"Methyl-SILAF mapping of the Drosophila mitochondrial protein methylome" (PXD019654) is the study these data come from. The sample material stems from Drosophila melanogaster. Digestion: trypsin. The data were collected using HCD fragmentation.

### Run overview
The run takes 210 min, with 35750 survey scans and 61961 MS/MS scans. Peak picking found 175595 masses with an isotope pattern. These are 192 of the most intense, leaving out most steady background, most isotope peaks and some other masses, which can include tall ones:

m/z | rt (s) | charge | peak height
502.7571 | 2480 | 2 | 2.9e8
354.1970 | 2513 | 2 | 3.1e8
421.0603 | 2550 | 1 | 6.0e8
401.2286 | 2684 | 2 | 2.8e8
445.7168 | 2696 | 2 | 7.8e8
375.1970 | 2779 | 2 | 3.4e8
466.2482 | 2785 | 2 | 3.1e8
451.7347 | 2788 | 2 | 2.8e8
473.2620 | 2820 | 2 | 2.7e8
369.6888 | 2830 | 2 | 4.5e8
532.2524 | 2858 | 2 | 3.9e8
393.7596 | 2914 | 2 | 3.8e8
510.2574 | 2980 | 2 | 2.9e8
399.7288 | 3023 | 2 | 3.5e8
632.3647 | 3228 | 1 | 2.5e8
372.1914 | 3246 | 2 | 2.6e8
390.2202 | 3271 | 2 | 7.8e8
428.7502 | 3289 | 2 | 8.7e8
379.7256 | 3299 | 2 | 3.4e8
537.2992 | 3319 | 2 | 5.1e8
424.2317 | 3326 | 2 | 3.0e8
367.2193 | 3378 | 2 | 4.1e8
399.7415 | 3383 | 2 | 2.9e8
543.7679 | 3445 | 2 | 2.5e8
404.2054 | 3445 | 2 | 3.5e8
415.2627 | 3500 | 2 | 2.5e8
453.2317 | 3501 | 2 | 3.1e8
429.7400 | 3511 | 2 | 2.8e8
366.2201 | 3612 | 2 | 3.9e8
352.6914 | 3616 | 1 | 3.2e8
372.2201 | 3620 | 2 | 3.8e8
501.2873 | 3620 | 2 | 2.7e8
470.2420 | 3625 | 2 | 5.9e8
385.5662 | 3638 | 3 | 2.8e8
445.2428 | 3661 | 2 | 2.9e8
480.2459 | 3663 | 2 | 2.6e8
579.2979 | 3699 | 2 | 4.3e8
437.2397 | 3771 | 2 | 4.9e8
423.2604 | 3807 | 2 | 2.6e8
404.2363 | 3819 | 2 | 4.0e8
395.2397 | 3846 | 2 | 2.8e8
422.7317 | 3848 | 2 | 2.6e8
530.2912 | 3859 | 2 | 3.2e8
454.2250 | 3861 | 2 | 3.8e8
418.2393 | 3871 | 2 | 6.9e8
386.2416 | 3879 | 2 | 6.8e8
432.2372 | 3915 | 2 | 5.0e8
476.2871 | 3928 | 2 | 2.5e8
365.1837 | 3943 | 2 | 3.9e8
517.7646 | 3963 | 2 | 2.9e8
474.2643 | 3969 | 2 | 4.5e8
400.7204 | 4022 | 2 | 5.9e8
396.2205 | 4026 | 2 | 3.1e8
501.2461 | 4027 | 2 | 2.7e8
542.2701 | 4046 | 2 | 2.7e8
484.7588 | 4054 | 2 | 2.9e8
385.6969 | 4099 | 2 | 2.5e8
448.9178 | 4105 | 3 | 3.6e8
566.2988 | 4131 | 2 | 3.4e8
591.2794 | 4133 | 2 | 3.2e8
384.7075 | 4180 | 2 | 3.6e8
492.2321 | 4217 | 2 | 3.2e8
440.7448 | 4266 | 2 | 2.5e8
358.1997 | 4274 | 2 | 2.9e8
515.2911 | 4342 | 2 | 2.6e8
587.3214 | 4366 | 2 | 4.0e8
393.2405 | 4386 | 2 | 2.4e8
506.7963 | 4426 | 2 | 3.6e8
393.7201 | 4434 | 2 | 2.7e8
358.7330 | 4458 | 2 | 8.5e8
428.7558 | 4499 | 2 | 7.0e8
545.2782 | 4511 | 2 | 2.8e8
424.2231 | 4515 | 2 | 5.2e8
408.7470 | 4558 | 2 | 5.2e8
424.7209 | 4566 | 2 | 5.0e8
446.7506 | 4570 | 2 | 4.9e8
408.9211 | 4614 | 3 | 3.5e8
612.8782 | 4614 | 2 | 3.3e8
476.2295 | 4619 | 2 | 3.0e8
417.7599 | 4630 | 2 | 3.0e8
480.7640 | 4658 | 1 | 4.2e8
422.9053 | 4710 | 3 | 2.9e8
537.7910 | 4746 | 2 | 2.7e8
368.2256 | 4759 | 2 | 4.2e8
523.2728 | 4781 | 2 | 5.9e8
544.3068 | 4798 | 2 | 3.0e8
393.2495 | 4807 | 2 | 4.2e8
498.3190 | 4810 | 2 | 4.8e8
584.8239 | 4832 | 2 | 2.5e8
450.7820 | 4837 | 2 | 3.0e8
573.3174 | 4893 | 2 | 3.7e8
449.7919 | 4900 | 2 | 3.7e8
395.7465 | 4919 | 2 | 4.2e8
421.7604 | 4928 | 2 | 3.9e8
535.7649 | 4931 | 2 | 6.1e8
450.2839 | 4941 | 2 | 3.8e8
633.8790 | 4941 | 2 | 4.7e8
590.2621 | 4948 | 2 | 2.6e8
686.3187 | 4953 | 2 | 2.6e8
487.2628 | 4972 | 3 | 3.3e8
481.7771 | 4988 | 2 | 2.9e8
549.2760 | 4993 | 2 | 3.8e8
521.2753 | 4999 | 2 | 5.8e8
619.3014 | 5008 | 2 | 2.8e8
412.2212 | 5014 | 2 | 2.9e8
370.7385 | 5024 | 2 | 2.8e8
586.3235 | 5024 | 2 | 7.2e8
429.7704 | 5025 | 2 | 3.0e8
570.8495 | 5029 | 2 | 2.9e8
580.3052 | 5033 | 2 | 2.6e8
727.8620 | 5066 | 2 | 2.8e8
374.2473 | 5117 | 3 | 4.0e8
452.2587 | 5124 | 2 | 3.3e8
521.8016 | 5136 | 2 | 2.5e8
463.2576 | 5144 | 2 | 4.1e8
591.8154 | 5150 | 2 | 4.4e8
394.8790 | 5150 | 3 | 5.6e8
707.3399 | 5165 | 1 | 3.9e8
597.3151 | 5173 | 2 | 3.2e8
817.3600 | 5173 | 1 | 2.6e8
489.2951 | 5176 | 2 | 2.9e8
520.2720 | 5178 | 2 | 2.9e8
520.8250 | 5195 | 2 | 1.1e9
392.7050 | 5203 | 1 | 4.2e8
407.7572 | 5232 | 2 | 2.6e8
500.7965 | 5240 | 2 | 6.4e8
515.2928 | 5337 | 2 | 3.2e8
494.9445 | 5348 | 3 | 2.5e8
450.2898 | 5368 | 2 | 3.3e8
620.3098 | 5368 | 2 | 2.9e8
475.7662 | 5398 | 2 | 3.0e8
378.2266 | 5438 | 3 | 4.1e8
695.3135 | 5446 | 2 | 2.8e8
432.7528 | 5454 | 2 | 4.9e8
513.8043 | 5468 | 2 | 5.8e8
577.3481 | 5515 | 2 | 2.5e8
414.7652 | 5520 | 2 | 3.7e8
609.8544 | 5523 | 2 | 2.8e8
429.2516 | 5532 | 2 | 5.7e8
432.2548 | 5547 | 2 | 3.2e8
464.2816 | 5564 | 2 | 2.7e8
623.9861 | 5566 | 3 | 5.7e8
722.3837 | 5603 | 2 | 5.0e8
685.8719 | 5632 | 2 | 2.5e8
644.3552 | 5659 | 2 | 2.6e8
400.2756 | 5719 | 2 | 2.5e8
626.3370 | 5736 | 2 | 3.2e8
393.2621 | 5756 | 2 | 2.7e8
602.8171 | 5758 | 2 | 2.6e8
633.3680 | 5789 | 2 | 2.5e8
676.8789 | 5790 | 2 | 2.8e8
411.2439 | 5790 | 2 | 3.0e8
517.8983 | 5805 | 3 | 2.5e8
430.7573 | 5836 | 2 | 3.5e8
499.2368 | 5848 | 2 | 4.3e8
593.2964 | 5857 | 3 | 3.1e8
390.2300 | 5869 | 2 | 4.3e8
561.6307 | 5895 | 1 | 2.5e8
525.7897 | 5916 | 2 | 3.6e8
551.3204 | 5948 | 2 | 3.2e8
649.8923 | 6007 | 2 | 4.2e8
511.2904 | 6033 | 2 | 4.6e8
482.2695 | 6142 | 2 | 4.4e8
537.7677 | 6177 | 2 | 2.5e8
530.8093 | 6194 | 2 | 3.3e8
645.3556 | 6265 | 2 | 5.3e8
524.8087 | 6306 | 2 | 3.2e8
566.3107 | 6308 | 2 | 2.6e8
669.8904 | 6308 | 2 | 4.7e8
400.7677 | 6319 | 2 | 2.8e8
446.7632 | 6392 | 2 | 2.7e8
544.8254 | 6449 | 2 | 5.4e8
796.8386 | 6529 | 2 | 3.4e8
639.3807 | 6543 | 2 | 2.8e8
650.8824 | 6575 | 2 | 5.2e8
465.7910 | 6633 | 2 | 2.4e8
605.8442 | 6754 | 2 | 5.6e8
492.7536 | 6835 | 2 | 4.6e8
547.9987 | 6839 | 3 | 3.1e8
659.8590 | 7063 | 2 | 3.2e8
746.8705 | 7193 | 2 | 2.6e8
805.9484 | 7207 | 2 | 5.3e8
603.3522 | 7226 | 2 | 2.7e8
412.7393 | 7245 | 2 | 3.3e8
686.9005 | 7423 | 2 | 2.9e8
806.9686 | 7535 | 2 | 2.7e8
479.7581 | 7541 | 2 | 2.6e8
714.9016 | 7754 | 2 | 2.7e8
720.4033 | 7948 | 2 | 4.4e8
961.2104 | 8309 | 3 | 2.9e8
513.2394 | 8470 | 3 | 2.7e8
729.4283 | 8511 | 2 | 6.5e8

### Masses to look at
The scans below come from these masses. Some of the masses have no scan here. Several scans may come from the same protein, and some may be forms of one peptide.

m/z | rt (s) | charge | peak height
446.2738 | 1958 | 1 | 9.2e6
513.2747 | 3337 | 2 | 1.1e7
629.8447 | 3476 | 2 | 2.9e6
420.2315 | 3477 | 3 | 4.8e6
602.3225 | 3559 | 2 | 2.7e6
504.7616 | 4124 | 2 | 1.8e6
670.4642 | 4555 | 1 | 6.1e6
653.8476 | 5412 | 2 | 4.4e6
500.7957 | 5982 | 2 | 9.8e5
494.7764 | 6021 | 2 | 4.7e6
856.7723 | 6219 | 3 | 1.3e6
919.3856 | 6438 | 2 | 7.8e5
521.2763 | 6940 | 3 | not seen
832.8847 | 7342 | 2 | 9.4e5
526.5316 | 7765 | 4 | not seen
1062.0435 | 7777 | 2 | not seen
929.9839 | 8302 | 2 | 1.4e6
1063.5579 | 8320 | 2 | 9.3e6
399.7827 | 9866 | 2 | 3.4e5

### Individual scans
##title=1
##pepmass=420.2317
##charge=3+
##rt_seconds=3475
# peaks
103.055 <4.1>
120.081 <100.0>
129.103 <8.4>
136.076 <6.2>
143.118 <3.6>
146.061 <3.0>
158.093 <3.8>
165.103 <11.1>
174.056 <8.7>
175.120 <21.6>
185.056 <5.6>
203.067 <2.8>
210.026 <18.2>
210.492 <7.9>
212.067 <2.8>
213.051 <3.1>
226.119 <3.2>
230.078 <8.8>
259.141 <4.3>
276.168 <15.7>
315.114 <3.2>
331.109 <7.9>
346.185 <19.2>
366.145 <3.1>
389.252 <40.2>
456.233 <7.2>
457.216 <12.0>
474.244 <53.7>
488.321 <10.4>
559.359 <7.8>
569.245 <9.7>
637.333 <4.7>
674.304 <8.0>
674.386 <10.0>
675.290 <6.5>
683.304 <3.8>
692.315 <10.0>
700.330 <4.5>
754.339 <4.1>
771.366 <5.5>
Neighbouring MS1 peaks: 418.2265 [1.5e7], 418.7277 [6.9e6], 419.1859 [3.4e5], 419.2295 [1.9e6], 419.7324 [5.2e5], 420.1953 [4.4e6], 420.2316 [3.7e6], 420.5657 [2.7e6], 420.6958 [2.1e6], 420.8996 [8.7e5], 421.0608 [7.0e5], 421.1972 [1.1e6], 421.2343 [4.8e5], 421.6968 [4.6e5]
Matches: {"DNINKDAVITR": "99%"}
From: Cuticular protein 78Cc (Cpr78Cc, Q9VP53)
Peak labels: y1+ at 175.12; y2+ at 276.17; y3+ at 389.25; y4+ at 488.32; y5+ at 559.36; y6+ at 674.39; b2+ at 230.08; b6+ at 700.33; b7+ at 771.37; y1-NH3+ at 158.09; y2-NH3+ at 259.14; b2-H2O+ at 212.07; b2-NH3+ at 213.05; b6-NH3+ at 683.30; b7-NH3+ at 754.34

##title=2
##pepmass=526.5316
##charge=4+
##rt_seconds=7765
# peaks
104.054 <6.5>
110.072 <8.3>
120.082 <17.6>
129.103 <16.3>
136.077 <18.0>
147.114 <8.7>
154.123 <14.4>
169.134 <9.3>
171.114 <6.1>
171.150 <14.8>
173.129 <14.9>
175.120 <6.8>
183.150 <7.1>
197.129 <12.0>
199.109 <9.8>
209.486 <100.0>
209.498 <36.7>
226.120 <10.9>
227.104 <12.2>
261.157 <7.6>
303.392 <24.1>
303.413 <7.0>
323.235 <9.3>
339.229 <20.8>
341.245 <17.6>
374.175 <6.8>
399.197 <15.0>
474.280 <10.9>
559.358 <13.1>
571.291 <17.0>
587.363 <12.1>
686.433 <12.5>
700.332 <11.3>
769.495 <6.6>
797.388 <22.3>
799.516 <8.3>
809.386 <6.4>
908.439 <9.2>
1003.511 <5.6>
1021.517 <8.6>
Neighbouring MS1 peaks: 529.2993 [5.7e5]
Matches: {"SLDKEYATIIGIPEFYNK with an M+2 precursor": "90%"}
From: Aspartate aminotransferase (Got2-RA, H5V866)
Peak labels: y1+ at 147.11; y2+ at 261.16; y4+ at 571.29; y5+ at 700.33; y6+ at 797.39; y6++ at 399.20; b8+ at 908.44; b9+ at 1021.52; y1-H2O+ at 129.10; b9-H2O+ at 1003.51; a2+ at 173.13; internal PEF at 374.18; immonium F at 120.08; immonium Y at 136.08

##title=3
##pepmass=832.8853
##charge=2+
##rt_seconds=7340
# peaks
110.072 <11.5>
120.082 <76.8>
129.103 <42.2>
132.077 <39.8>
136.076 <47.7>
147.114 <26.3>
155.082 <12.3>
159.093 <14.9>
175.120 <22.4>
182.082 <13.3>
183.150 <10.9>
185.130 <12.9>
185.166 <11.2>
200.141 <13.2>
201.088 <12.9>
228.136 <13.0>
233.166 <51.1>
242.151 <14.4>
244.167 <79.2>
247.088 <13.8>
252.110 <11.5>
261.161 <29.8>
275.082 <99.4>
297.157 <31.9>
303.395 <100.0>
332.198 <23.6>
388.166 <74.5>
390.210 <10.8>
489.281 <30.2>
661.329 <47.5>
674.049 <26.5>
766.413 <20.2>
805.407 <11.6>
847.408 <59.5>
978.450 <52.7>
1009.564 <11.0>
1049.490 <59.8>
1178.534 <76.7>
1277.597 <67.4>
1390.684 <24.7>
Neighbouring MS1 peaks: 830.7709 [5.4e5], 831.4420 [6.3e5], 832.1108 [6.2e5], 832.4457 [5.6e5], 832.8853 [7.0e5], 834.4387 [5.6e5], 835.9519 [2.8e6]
Matches: {"NC[+57.0215]IVEAMWGDVNTR": "99%"}
From: Ubiquinol-cytochrome c reductase complex assembly factor 1 (Uqcc1, Q9VRZ7)
Peak labels: y1+ at 175.12; y3+ at 390.21; y4+ at 489.28; y6+ at 661.33; y7+ at 847.41; y8+ at 978.45; y9+ at 1049.49; y10+ at 1178.53; y11+ at 1277.60; y12+ at 1390.68; b2+ at 275.08; b3+ at 388.17; a2+ at 247.09; internal EA at 201.09; immonium W at 159.09

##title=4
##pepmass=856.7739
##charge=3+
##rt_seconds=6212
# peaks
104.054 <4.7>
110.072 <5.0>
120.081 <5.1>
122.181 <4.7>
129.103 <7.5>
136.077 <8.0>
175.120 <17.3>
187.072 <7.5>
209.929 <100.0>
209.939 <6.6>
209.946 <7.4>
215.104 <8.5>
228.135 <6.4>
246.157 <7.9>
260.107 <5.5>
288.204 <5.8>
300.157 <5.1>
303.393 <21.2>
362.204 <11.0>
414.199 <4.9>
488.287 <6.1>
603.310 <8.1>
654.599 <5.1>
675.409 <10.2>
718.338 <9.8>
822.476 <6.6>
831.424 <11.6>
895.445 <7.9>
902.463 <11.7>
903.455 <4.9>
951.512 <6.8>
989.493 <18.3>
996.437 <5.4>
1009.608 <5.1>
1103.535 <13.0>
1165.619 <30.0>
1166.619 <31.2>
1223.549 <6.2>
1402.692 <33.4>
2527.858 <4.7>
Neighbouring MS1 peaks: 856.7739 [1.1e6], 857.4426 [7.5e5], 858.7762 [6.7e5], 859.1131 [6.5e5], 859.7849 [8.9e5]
Matches: unknown

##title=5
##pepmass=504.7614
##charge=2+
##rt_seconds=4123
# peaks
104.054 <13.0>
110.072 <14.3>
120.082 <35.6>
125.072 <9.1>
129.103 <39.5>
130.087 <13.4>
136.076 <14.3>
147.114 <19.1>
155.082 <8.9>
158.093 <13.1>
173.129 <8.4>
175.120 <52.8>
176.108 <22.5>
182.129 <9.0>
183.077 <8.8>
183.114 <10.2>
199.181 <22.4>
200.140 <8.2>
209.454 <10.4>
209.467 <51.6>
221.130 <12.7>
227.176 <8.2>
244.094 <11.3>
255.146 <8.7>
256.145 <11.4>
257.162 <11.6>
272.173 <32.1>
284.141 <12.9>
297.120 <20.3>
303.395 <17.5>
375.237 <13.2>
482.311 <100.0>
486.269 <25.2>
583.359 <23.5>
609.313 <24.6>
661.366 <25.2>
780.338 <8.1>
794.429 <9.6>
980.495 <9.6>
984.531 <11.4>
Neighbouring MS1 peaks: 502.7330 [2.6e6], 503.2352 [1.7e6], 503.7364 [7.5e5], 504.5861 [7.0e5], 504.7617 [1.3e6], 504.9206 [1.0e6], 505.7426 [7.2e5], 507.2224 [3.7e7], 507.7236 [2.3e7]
Matches: {"[-17.0265]-QANETPLPR": "99%"}
From: Isoform B of Pyruvate dehydrogenase E1 component subunit beta, mitochondrial (Pdhb, Q7K5K3-2)
Peak labels: y1+ at 175.12; y2+ at 272.17; y4+ at 482.31; y5+ at 583.36; b2+ at 183.08; b3+ at 297.12; y1-NH3+ at 158.09; y2-NH3+ at 255.15; a2+ at 155.08

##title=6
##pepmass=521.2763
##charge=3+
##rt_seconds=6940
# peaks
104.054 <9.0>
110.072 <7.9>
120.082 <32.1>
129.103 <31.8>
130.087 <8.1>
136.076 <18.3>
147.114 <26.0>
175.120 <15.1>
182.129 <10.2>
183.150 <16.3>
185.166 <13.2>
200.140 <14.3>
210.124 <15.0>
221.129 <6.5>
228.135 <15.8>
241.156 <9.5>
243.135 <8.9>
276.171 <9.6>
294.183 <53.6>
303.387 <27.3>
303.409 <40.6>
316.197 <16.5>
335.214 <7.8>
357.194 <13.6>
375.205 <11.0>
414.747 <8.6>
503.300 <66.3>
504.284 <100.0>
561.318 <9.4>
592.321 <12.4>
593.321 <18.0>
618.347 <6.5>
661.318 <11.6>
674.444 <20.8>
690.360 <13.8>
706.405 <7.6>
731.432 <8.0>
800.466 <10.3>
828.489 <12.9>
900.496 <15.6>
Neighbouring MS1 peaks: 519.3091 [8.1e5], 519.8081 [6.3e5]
Matches: {"KC[+57.0215]QMIPIEWVTR with an M+1 precursor": "90%"}
From: Bifunctional phosphoribosylaminoimidazole carboxylase/phosphoribosylaminoimidazole succinocarboxamide synthetase (Paics, Q9I7S8)
Peak labels: y1+ at 175.12; y2+ at 276.17; y4+ at 561.32; y5+ at 690.36; y7+ at 900.50; b5+ at 661.32; immonium M at 104.05

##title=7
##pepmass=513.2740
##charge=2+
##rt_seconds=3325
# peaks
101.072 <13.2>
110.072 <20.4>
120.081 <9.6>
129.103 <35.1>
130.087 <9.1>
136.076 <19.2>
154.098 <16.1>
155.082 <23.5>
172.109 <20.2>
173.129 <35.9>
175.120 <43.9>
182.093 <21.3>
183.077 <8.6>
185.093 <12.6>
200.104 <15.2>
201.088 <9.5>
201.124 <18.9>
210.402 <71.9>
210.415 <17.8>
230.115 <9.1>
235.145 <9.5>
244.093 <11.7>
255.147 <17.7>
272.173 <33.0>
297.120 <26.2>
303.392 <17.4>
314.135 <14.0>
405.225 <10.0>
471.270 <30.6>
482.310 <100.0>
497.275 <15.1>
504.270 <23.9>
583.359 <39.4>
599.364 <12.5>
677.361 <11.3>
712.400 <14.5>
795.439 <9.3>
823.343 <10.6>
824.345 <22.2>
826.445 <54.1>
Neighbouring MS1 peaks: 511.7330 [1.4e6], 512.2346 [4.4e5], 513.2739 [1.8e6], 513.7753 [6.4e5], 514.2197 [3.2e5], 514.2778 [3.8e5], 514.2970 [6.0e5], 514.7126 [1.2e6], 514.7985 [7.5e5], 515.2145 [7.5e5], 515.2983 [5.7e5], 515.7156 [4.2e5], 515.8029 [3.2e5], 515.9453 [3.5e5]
Against scan 5, this peptide measures about 17.03 Da heavier. Shared peaks include scan 5's y1+, y2+, y4+ and y5+. Shifted by that mass: that scan's b2+ to 200.10.
Matches: {"QANETPLPR": "99%"}
From: Isoform B of Pyruvate dehydrogenase E1 component subunit beta, mitochondrial (Pdhb, Q7K5K3-2)
Peak labels: y1+ at 175.12; y2+ at 272.17; y4+ at 482.31; y5+ at 583.36; y6+ at 712.40; y7+ at 826.45; b2+ at 200.10; y2-NH3+ at 255.15; b2-H2O+ at 182.09; b2-NH3+ at 183.08; b3-NH3+ at 297.12; a1+ at 101.07; a2+ at 172.11; p-H2O++ at 504.27; internal NE at 244.09

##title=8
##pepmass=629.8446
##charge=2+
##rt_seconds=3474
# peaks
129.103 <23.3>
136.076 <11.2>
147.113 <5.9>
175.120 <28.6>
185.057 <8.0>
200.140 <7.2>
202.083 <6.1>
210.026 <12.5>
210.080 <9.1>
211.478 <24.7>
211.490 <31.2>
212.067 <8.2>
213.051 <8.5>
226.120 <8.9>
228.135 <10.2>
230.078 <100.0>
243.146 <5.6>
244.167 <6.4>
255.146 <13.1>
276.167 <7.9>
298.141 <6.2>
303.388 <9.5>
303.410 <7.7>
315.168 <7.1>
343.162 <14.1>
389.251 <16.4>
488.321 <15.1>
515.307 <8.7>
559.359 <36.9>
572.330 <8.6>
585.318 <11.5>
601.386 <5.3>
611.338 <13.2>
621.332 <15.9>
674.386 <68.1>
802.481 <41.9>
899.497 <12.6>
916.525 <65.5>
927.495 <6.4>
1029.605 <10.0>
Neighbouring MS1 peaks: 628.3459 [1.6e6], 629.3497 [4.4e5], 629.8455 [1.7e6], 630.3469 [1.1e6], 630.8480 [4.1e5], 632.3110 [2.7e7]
The same neutral mass as scan 1, in a different charge state and at about the same time. Recurring here: that scan's b2+, y1+, y2+, y3+, y4+, y5+ and y6+.
Matches: {"DNINKDAVITR": "99%"}
From: Cuticular protein 78Cc (Cpr78Cc, Q9VP53)
Peak labels: y1+ at 175.12; y2+ at 276.17; y3+ at 389.25; y4+ at 488.32; y5+ at 559.36; y6+ at 674.39; y7+ at 802.48; y8+ at 916.53; y9+ at 1029.61; y9++ at 515.31; y10++ at 572.33; b2+ at 230.08; b3+ at 343.16; y8-NH3+ at 899.50; b2-H2O+ at 212.07; b2-NH3+ at 213.05; a2+ at 202.08; a3+ at 315.17; p-NH3++ at 621.33; internal NI-CO at 200.14; internal NI at 228.14; internal NK at 243.15

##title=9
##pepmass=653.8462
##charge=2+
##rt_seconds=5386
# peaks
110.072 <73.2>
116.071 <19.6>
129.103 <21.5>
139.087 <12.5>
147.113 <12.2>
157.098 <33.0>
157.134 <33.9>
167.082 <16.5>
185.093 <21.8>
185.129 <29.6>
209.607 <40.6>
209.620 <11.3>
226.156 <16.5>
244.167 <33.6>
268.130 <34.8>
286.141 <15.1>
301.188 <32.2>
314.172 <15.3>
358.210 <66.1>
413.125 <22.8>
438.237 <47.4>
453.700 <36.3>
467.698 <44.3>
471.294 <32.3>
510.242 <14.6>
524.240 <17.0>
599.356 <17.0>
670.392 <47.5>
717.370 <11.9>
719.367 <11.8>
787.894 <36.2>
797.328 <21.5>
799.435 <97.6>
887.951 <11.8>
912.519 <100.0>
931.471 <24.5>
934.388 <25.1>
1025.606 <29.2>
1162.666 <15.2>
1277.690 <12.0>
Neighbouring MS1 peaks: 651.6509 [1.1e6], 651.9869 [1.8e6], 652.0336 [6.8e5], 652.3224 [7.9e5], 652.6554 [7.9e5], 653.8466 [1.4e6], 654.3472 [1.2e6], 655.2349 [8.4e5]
Matches: {"ALEYIAAHPPQP": "90%"}
From: Cuticular protein 78Cc (Cpr78Cc, Q9VP53)
Peak labels: y1+ at 116.07; y4+ at 438.24; y7+ at 717.37; b2+ at 185.13; b3+ at 314.17; a2+ at 157.13; immonium H at 110.07

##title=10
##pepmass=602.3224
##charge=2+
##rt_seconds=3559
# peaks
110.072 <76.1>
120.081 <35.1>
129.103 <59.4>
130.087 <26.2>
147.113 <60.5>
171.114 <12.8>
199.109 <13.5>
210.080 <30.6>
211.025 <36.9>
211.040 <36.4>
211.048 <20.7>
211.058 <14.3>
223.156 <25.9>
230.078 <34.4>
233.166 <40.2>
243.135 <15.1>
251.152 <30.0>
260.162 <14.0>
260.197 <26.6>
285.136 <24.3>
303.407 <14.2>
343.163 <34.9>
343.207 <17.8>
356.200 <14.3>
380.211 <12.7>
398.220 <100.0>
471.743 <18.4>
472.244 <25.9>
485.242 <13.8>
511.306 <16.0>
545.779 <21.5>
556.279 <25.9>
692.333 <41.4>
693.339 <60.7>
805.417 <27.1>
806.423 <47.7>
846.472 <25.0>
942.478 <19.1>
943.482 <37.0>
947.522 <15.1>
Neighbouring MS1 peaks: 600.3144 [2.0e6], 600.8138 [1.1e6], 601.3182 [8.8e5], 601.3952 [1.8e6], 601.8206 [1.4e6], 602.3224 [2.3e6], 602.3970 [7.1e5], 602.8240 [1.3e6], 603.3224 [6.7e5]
Matches: no peptide assigned

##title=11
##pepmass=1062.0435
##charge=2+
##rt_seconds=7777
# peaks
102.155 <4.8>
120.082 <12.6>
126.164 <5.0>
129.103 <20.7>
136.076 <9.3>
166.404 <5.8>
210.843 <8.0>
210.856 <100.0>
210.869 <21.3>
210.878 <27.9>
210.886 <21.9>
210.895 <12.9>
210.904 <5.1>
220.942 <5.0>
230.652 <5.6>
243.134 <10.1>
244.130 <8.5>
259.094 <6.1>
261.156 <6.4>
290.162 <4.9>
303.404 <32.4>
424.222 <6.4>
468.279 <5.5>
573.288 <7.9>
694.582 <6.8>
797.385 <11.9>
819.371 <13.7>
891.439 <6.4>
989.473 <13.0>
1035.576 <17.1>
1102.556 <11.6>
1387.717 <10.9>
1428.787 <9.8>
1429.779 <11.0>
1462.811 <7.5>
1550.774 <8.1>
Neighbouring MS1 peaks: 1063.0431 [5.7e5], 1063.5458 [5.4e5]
Matches: {"SLDKEYATIIGIPEFYNK plus a sodium ion in place of a proton (+21.982 Da), site not determined": "40%", "none of these": "60%"}
From: Aspartate aminotransferase (Got2-RA, H5V866), if the peptide is right
Peak labels: y2+ at 261.16; y3+ at 424.22; y6+ at 819.37; y8+ at 989.47; y9+ at 1102.56; y12+ at 1387.72; y13+ at 1550.77; b5+ at 573.29; y1-H2O+ at 129.10; y2-NH3+ at 244.13; immonium F at 120.08; immonium Y at 136.08

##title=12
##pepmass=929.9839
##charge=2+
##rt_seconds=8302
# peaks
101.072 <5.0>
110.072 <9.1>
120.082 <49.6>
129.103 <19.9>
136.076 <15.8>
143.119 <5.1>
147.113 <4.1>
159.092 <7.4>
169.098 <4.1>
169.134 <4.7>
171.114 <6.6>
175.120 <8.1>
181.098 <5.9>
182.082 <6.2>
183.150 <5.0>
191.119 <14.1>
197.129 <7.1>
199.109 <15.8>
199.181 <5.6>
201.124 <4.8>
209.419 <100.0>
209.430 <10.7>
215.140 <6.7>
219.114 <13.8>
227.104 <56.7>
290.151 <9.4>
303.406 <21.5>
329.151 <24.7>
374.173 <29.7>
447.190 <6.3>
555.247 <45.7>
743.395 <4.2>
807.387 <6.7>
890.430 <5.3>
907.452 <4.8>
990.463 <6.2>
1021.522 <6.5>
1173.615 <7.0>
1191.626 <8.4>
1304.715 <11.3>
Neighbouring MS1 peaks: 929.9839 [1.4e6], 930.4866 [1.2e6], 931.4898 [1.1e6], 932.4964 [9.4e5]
Matches: {"SLDKEYATIIGIPEFY": "90%"}
From: Aspartate aminotransferase (Got2-RA, H5V866)
Peak labels: y1+ at 182.08; y2+ at 329.15; y4+ at 555.25; b2+ at 201.12; b7+ at 807.39; b9+ at 1021.52; b11+ at 1191.63; b12+ at 1304.72; b8-H2O+ at 890.43; b11-H2O+ at 1173.62; internal PEF at 374.17; immonium F at 120.08; immonium Y at 136.08

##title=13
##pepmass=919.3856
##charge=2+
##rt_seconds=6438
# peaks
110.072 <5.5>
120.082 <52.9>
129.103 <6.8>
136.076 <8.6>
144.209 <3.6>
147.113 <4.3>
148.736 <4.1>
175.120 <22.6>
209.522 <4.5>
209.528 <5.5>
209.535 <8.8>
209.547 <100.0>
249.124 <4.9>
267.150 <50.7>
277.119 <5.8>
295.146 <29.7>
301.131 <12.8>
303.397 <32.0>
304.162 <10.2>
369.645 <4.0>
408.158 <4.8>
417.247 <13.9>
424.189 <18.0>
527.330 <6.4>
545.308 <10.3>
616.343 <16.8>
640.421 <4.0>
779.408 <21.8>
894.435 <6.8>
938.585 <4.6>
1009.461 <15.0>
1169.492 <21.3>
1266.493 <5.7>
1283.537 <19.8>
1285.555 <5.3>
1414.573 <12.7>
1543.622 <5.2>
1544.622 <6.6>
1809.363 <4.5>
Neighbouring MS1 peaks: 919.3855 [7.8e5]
Matches: {"FFEMNC[+57.0215]DDYAQIER": "99%"}
From: Ubiquinol-cytochrome c reductase complex assembly factor 1 (Uqcc1, Q9VRZ7)
Peak labels: y1+ at 175.12; y2+ at 304.16; y3+ at 417.25; y4+ at 545.31; y5+ at 616.34; y6+ at 779.41; y7+ at 894.44; y8+ at 1009.46; y9+ at 1169.49; y10+ at 1283.54; y11+ at 1414.57; y12+ at 1543.62; b2+ at 295.15; b3+ at 424.19; a2+ at 267.15; internal FE-CO at 249.12; internal FE at 277.12; internal FEM at 408.16; immonium F at 120.08; immonium Y at 136.08; y12+ 13C at 1544.62

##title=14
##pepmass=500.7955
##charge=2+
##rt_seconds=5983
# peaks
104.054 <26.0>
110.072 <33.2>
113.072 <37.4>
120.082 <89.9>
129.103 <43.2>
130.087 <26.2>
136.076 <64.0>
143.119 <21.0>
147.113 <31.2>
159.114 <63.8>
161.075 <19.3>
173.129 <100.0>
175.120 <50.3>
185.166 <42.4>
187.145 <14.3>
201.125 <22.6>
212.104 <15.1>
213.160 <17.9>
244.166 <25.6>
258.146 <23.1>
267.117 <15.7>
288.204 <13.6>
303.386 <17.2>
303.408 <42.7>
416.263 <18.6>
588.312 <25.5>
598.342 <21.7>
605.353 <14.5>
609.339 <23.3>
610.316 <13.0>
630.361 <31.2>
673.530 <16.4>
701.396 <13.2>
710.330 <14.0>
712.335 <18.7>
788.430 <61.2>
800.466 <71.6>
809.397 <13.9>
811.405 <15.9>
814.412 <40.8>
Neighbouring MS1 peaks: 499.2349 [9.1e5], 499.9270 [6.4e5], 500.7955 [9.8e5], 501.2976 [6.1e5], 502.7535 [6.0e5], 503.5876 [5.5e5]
Matches: {"SLGLNVELR": "85%", "none of these": "15%"}
From: Bifunctional phosphoribosylaminoimidazole carboxylase/phosphoribosylaminoimidazole succinocarboxamide synthetase (Paics, Q9I7S8)
Peak labels: y1+ at 175.12; y2+ at 288.20; y5+ at 630.36; y7+ at 800.47; b2+ at 201.13; b3+ at 258.15; a2+ at 173.13
Likely interfering peptide: VLSIGDGIAR, charge 2, m/z 500.79; its peaks: b2+ at 213.16; y4+ at 416.26; y6+ at 588.31; y7+ at 701.40; y8+ at 788.43

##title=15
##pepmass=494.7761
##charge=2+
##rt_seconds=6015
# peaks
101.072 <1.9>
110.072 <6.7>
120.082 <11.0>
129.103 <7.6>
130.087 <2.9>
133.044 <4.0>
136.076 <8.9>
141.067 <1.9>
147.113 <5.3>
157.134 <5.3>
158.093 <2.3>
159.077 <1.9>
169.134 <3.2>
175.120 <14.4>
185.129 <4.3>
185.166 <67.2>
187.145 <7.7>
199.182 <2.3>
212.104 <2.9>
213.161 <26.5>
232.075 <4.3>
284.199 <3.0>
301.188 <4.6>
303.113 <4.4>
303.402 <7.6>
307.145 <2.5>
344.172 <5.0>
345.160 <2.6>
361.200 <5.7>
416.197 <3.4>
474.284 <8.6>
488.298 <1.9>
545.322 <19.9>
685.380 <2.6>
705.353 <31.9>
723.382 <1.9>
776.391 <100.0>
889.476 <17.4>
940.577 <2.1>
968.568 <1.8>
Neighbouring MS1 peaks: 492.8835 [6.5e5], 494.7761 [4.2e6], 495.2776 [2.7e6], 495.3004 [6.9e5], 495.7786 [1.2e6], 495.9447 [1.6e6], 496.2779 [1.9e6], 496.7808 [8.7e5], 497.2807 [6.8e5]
Matches: {"VLAC[+57.0215]ALWR": "99%"}
From: Ubiquinol-cytochrome c reductase complex assembly factor 1 (Uqcc1, Q9VRZ7)
Peak labels: y1+ at 175.12; y2+ at 361.20; y3+ at 474.28; y4+ at 545.32; y5+ at 705.35; y6+ at 776.39; y7+ at 889.48; b2+ at 213.16; b3+ at 284.20; y1-NH3+ at 158.09; y2-NH3+ at 344.17; a2+ at 185.17; internal LA-CO at 157.13; internal LA at 185.13; internal AC[+57.0215] at 232.08; internal AC[+57.0215]A at 303.11; internal LAC[+57.0215] at 345.16; internal LAC[+57.0215]A at 416.20; immonium C(cam) at 133.04

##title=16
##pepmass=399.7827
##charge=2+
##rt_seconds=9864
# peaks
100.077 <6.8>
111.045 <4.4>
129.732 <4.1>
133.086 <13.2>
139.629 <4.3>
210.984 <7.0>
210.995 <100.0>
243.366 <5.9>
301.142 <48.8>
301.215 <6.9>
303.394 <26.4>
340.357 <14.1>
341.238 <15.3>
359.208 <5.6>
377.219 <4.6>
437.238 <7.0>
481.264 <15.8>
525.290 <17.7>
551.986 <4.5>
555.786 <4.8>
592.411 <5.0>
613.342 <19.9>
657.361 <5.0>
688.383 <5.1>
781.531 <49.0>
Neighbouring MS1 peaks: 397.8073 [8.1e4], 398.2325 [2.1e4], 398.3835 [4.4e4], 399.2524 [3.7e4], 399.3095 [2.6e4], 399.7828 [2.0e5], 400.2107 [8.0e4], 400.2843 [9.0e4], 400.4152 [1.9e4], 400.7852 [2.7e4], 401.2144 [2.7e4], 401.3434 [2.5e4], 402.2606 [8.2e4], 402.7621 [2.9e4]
Matches: unassigned

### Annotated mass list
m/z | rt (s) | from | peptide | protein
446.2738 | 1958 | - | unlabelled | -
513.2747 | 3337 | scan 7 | QANETPLPR | Pdhb
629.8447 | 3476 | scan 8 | DNINKDAVITR | Cpr78Cc
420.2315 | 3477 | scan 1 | DNINKDAVITR | Cpr78Cc
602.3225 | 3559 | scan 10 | unlabelled | -
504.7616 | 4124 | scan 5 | [-17.0265]-QANETPLPR | Pdhb
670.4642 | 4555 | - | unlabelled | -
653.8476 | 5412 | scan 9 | ALEYIAAHPPQP | Cpr78Cc
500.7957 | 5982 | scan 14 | SLGLNVELR | Paics
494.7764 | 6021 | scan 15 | VLAC[+57.0215]ALWR | Uqcc1
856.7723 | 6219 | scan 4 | unlabelled | -
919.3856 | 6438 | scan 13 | FFEMNC[+57.0215]DDYAQIER | Uqcc1
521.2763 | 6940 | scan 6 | KC[+57.0215]QMIPIEWVTR with an M+1 precursor | Paics
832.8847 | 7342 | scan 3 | NC[+57.0215]IVEAMWGDVNTR | Uqcc1
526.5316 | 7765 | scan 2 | SLDKEYATIIGIPEFYNK with an M+2 precursor | Got2-RA
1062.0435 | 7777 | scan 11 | SLDKEYATIIGIPEFYNK with a sodium ion in place of a proton (+21.982 Da); the site is not settled (only a guess) | Got2-RA, if the peptide is right
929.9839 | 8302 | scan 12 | SLDKEYATIIGIPEFY | Got2-RA
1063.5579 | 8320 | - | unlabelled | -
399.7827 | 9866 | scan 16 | unlabelled | -

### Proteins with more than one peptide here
- Scans 1, 8 and 9: 2 peptides of Cuticular protein 78Cc (Cpr78Cc, Q9VP53). These scans cover residues 20-30 and 108-119 of its 119 residues.
- Scans 2 and 12: 2 peptides of Aspartate aminotransferase (Got2-RA, H5V866). These scans cover residues 93-110 of its 432 residues. Scan 11 may belong here too.
- Scans 3, 13 and 15: 3 peptides of Ubiquinol-cytochrome c reductase complex assembly factor 1 (Uqcc1, Q9VRZ7). These scans cover residues 148-161, 201-208 and 210-223 of its 259 residues.
- Scans 6 and 14: 2 peptides of Bifunctional phosphoribosylaminoimidazole carboxylase/phosphoribosylaminoimidazole succinocarboxamide synthetase (Paics, Q9I7S8). These scans cover residues 95-106 and 293-301 of its 429 residues.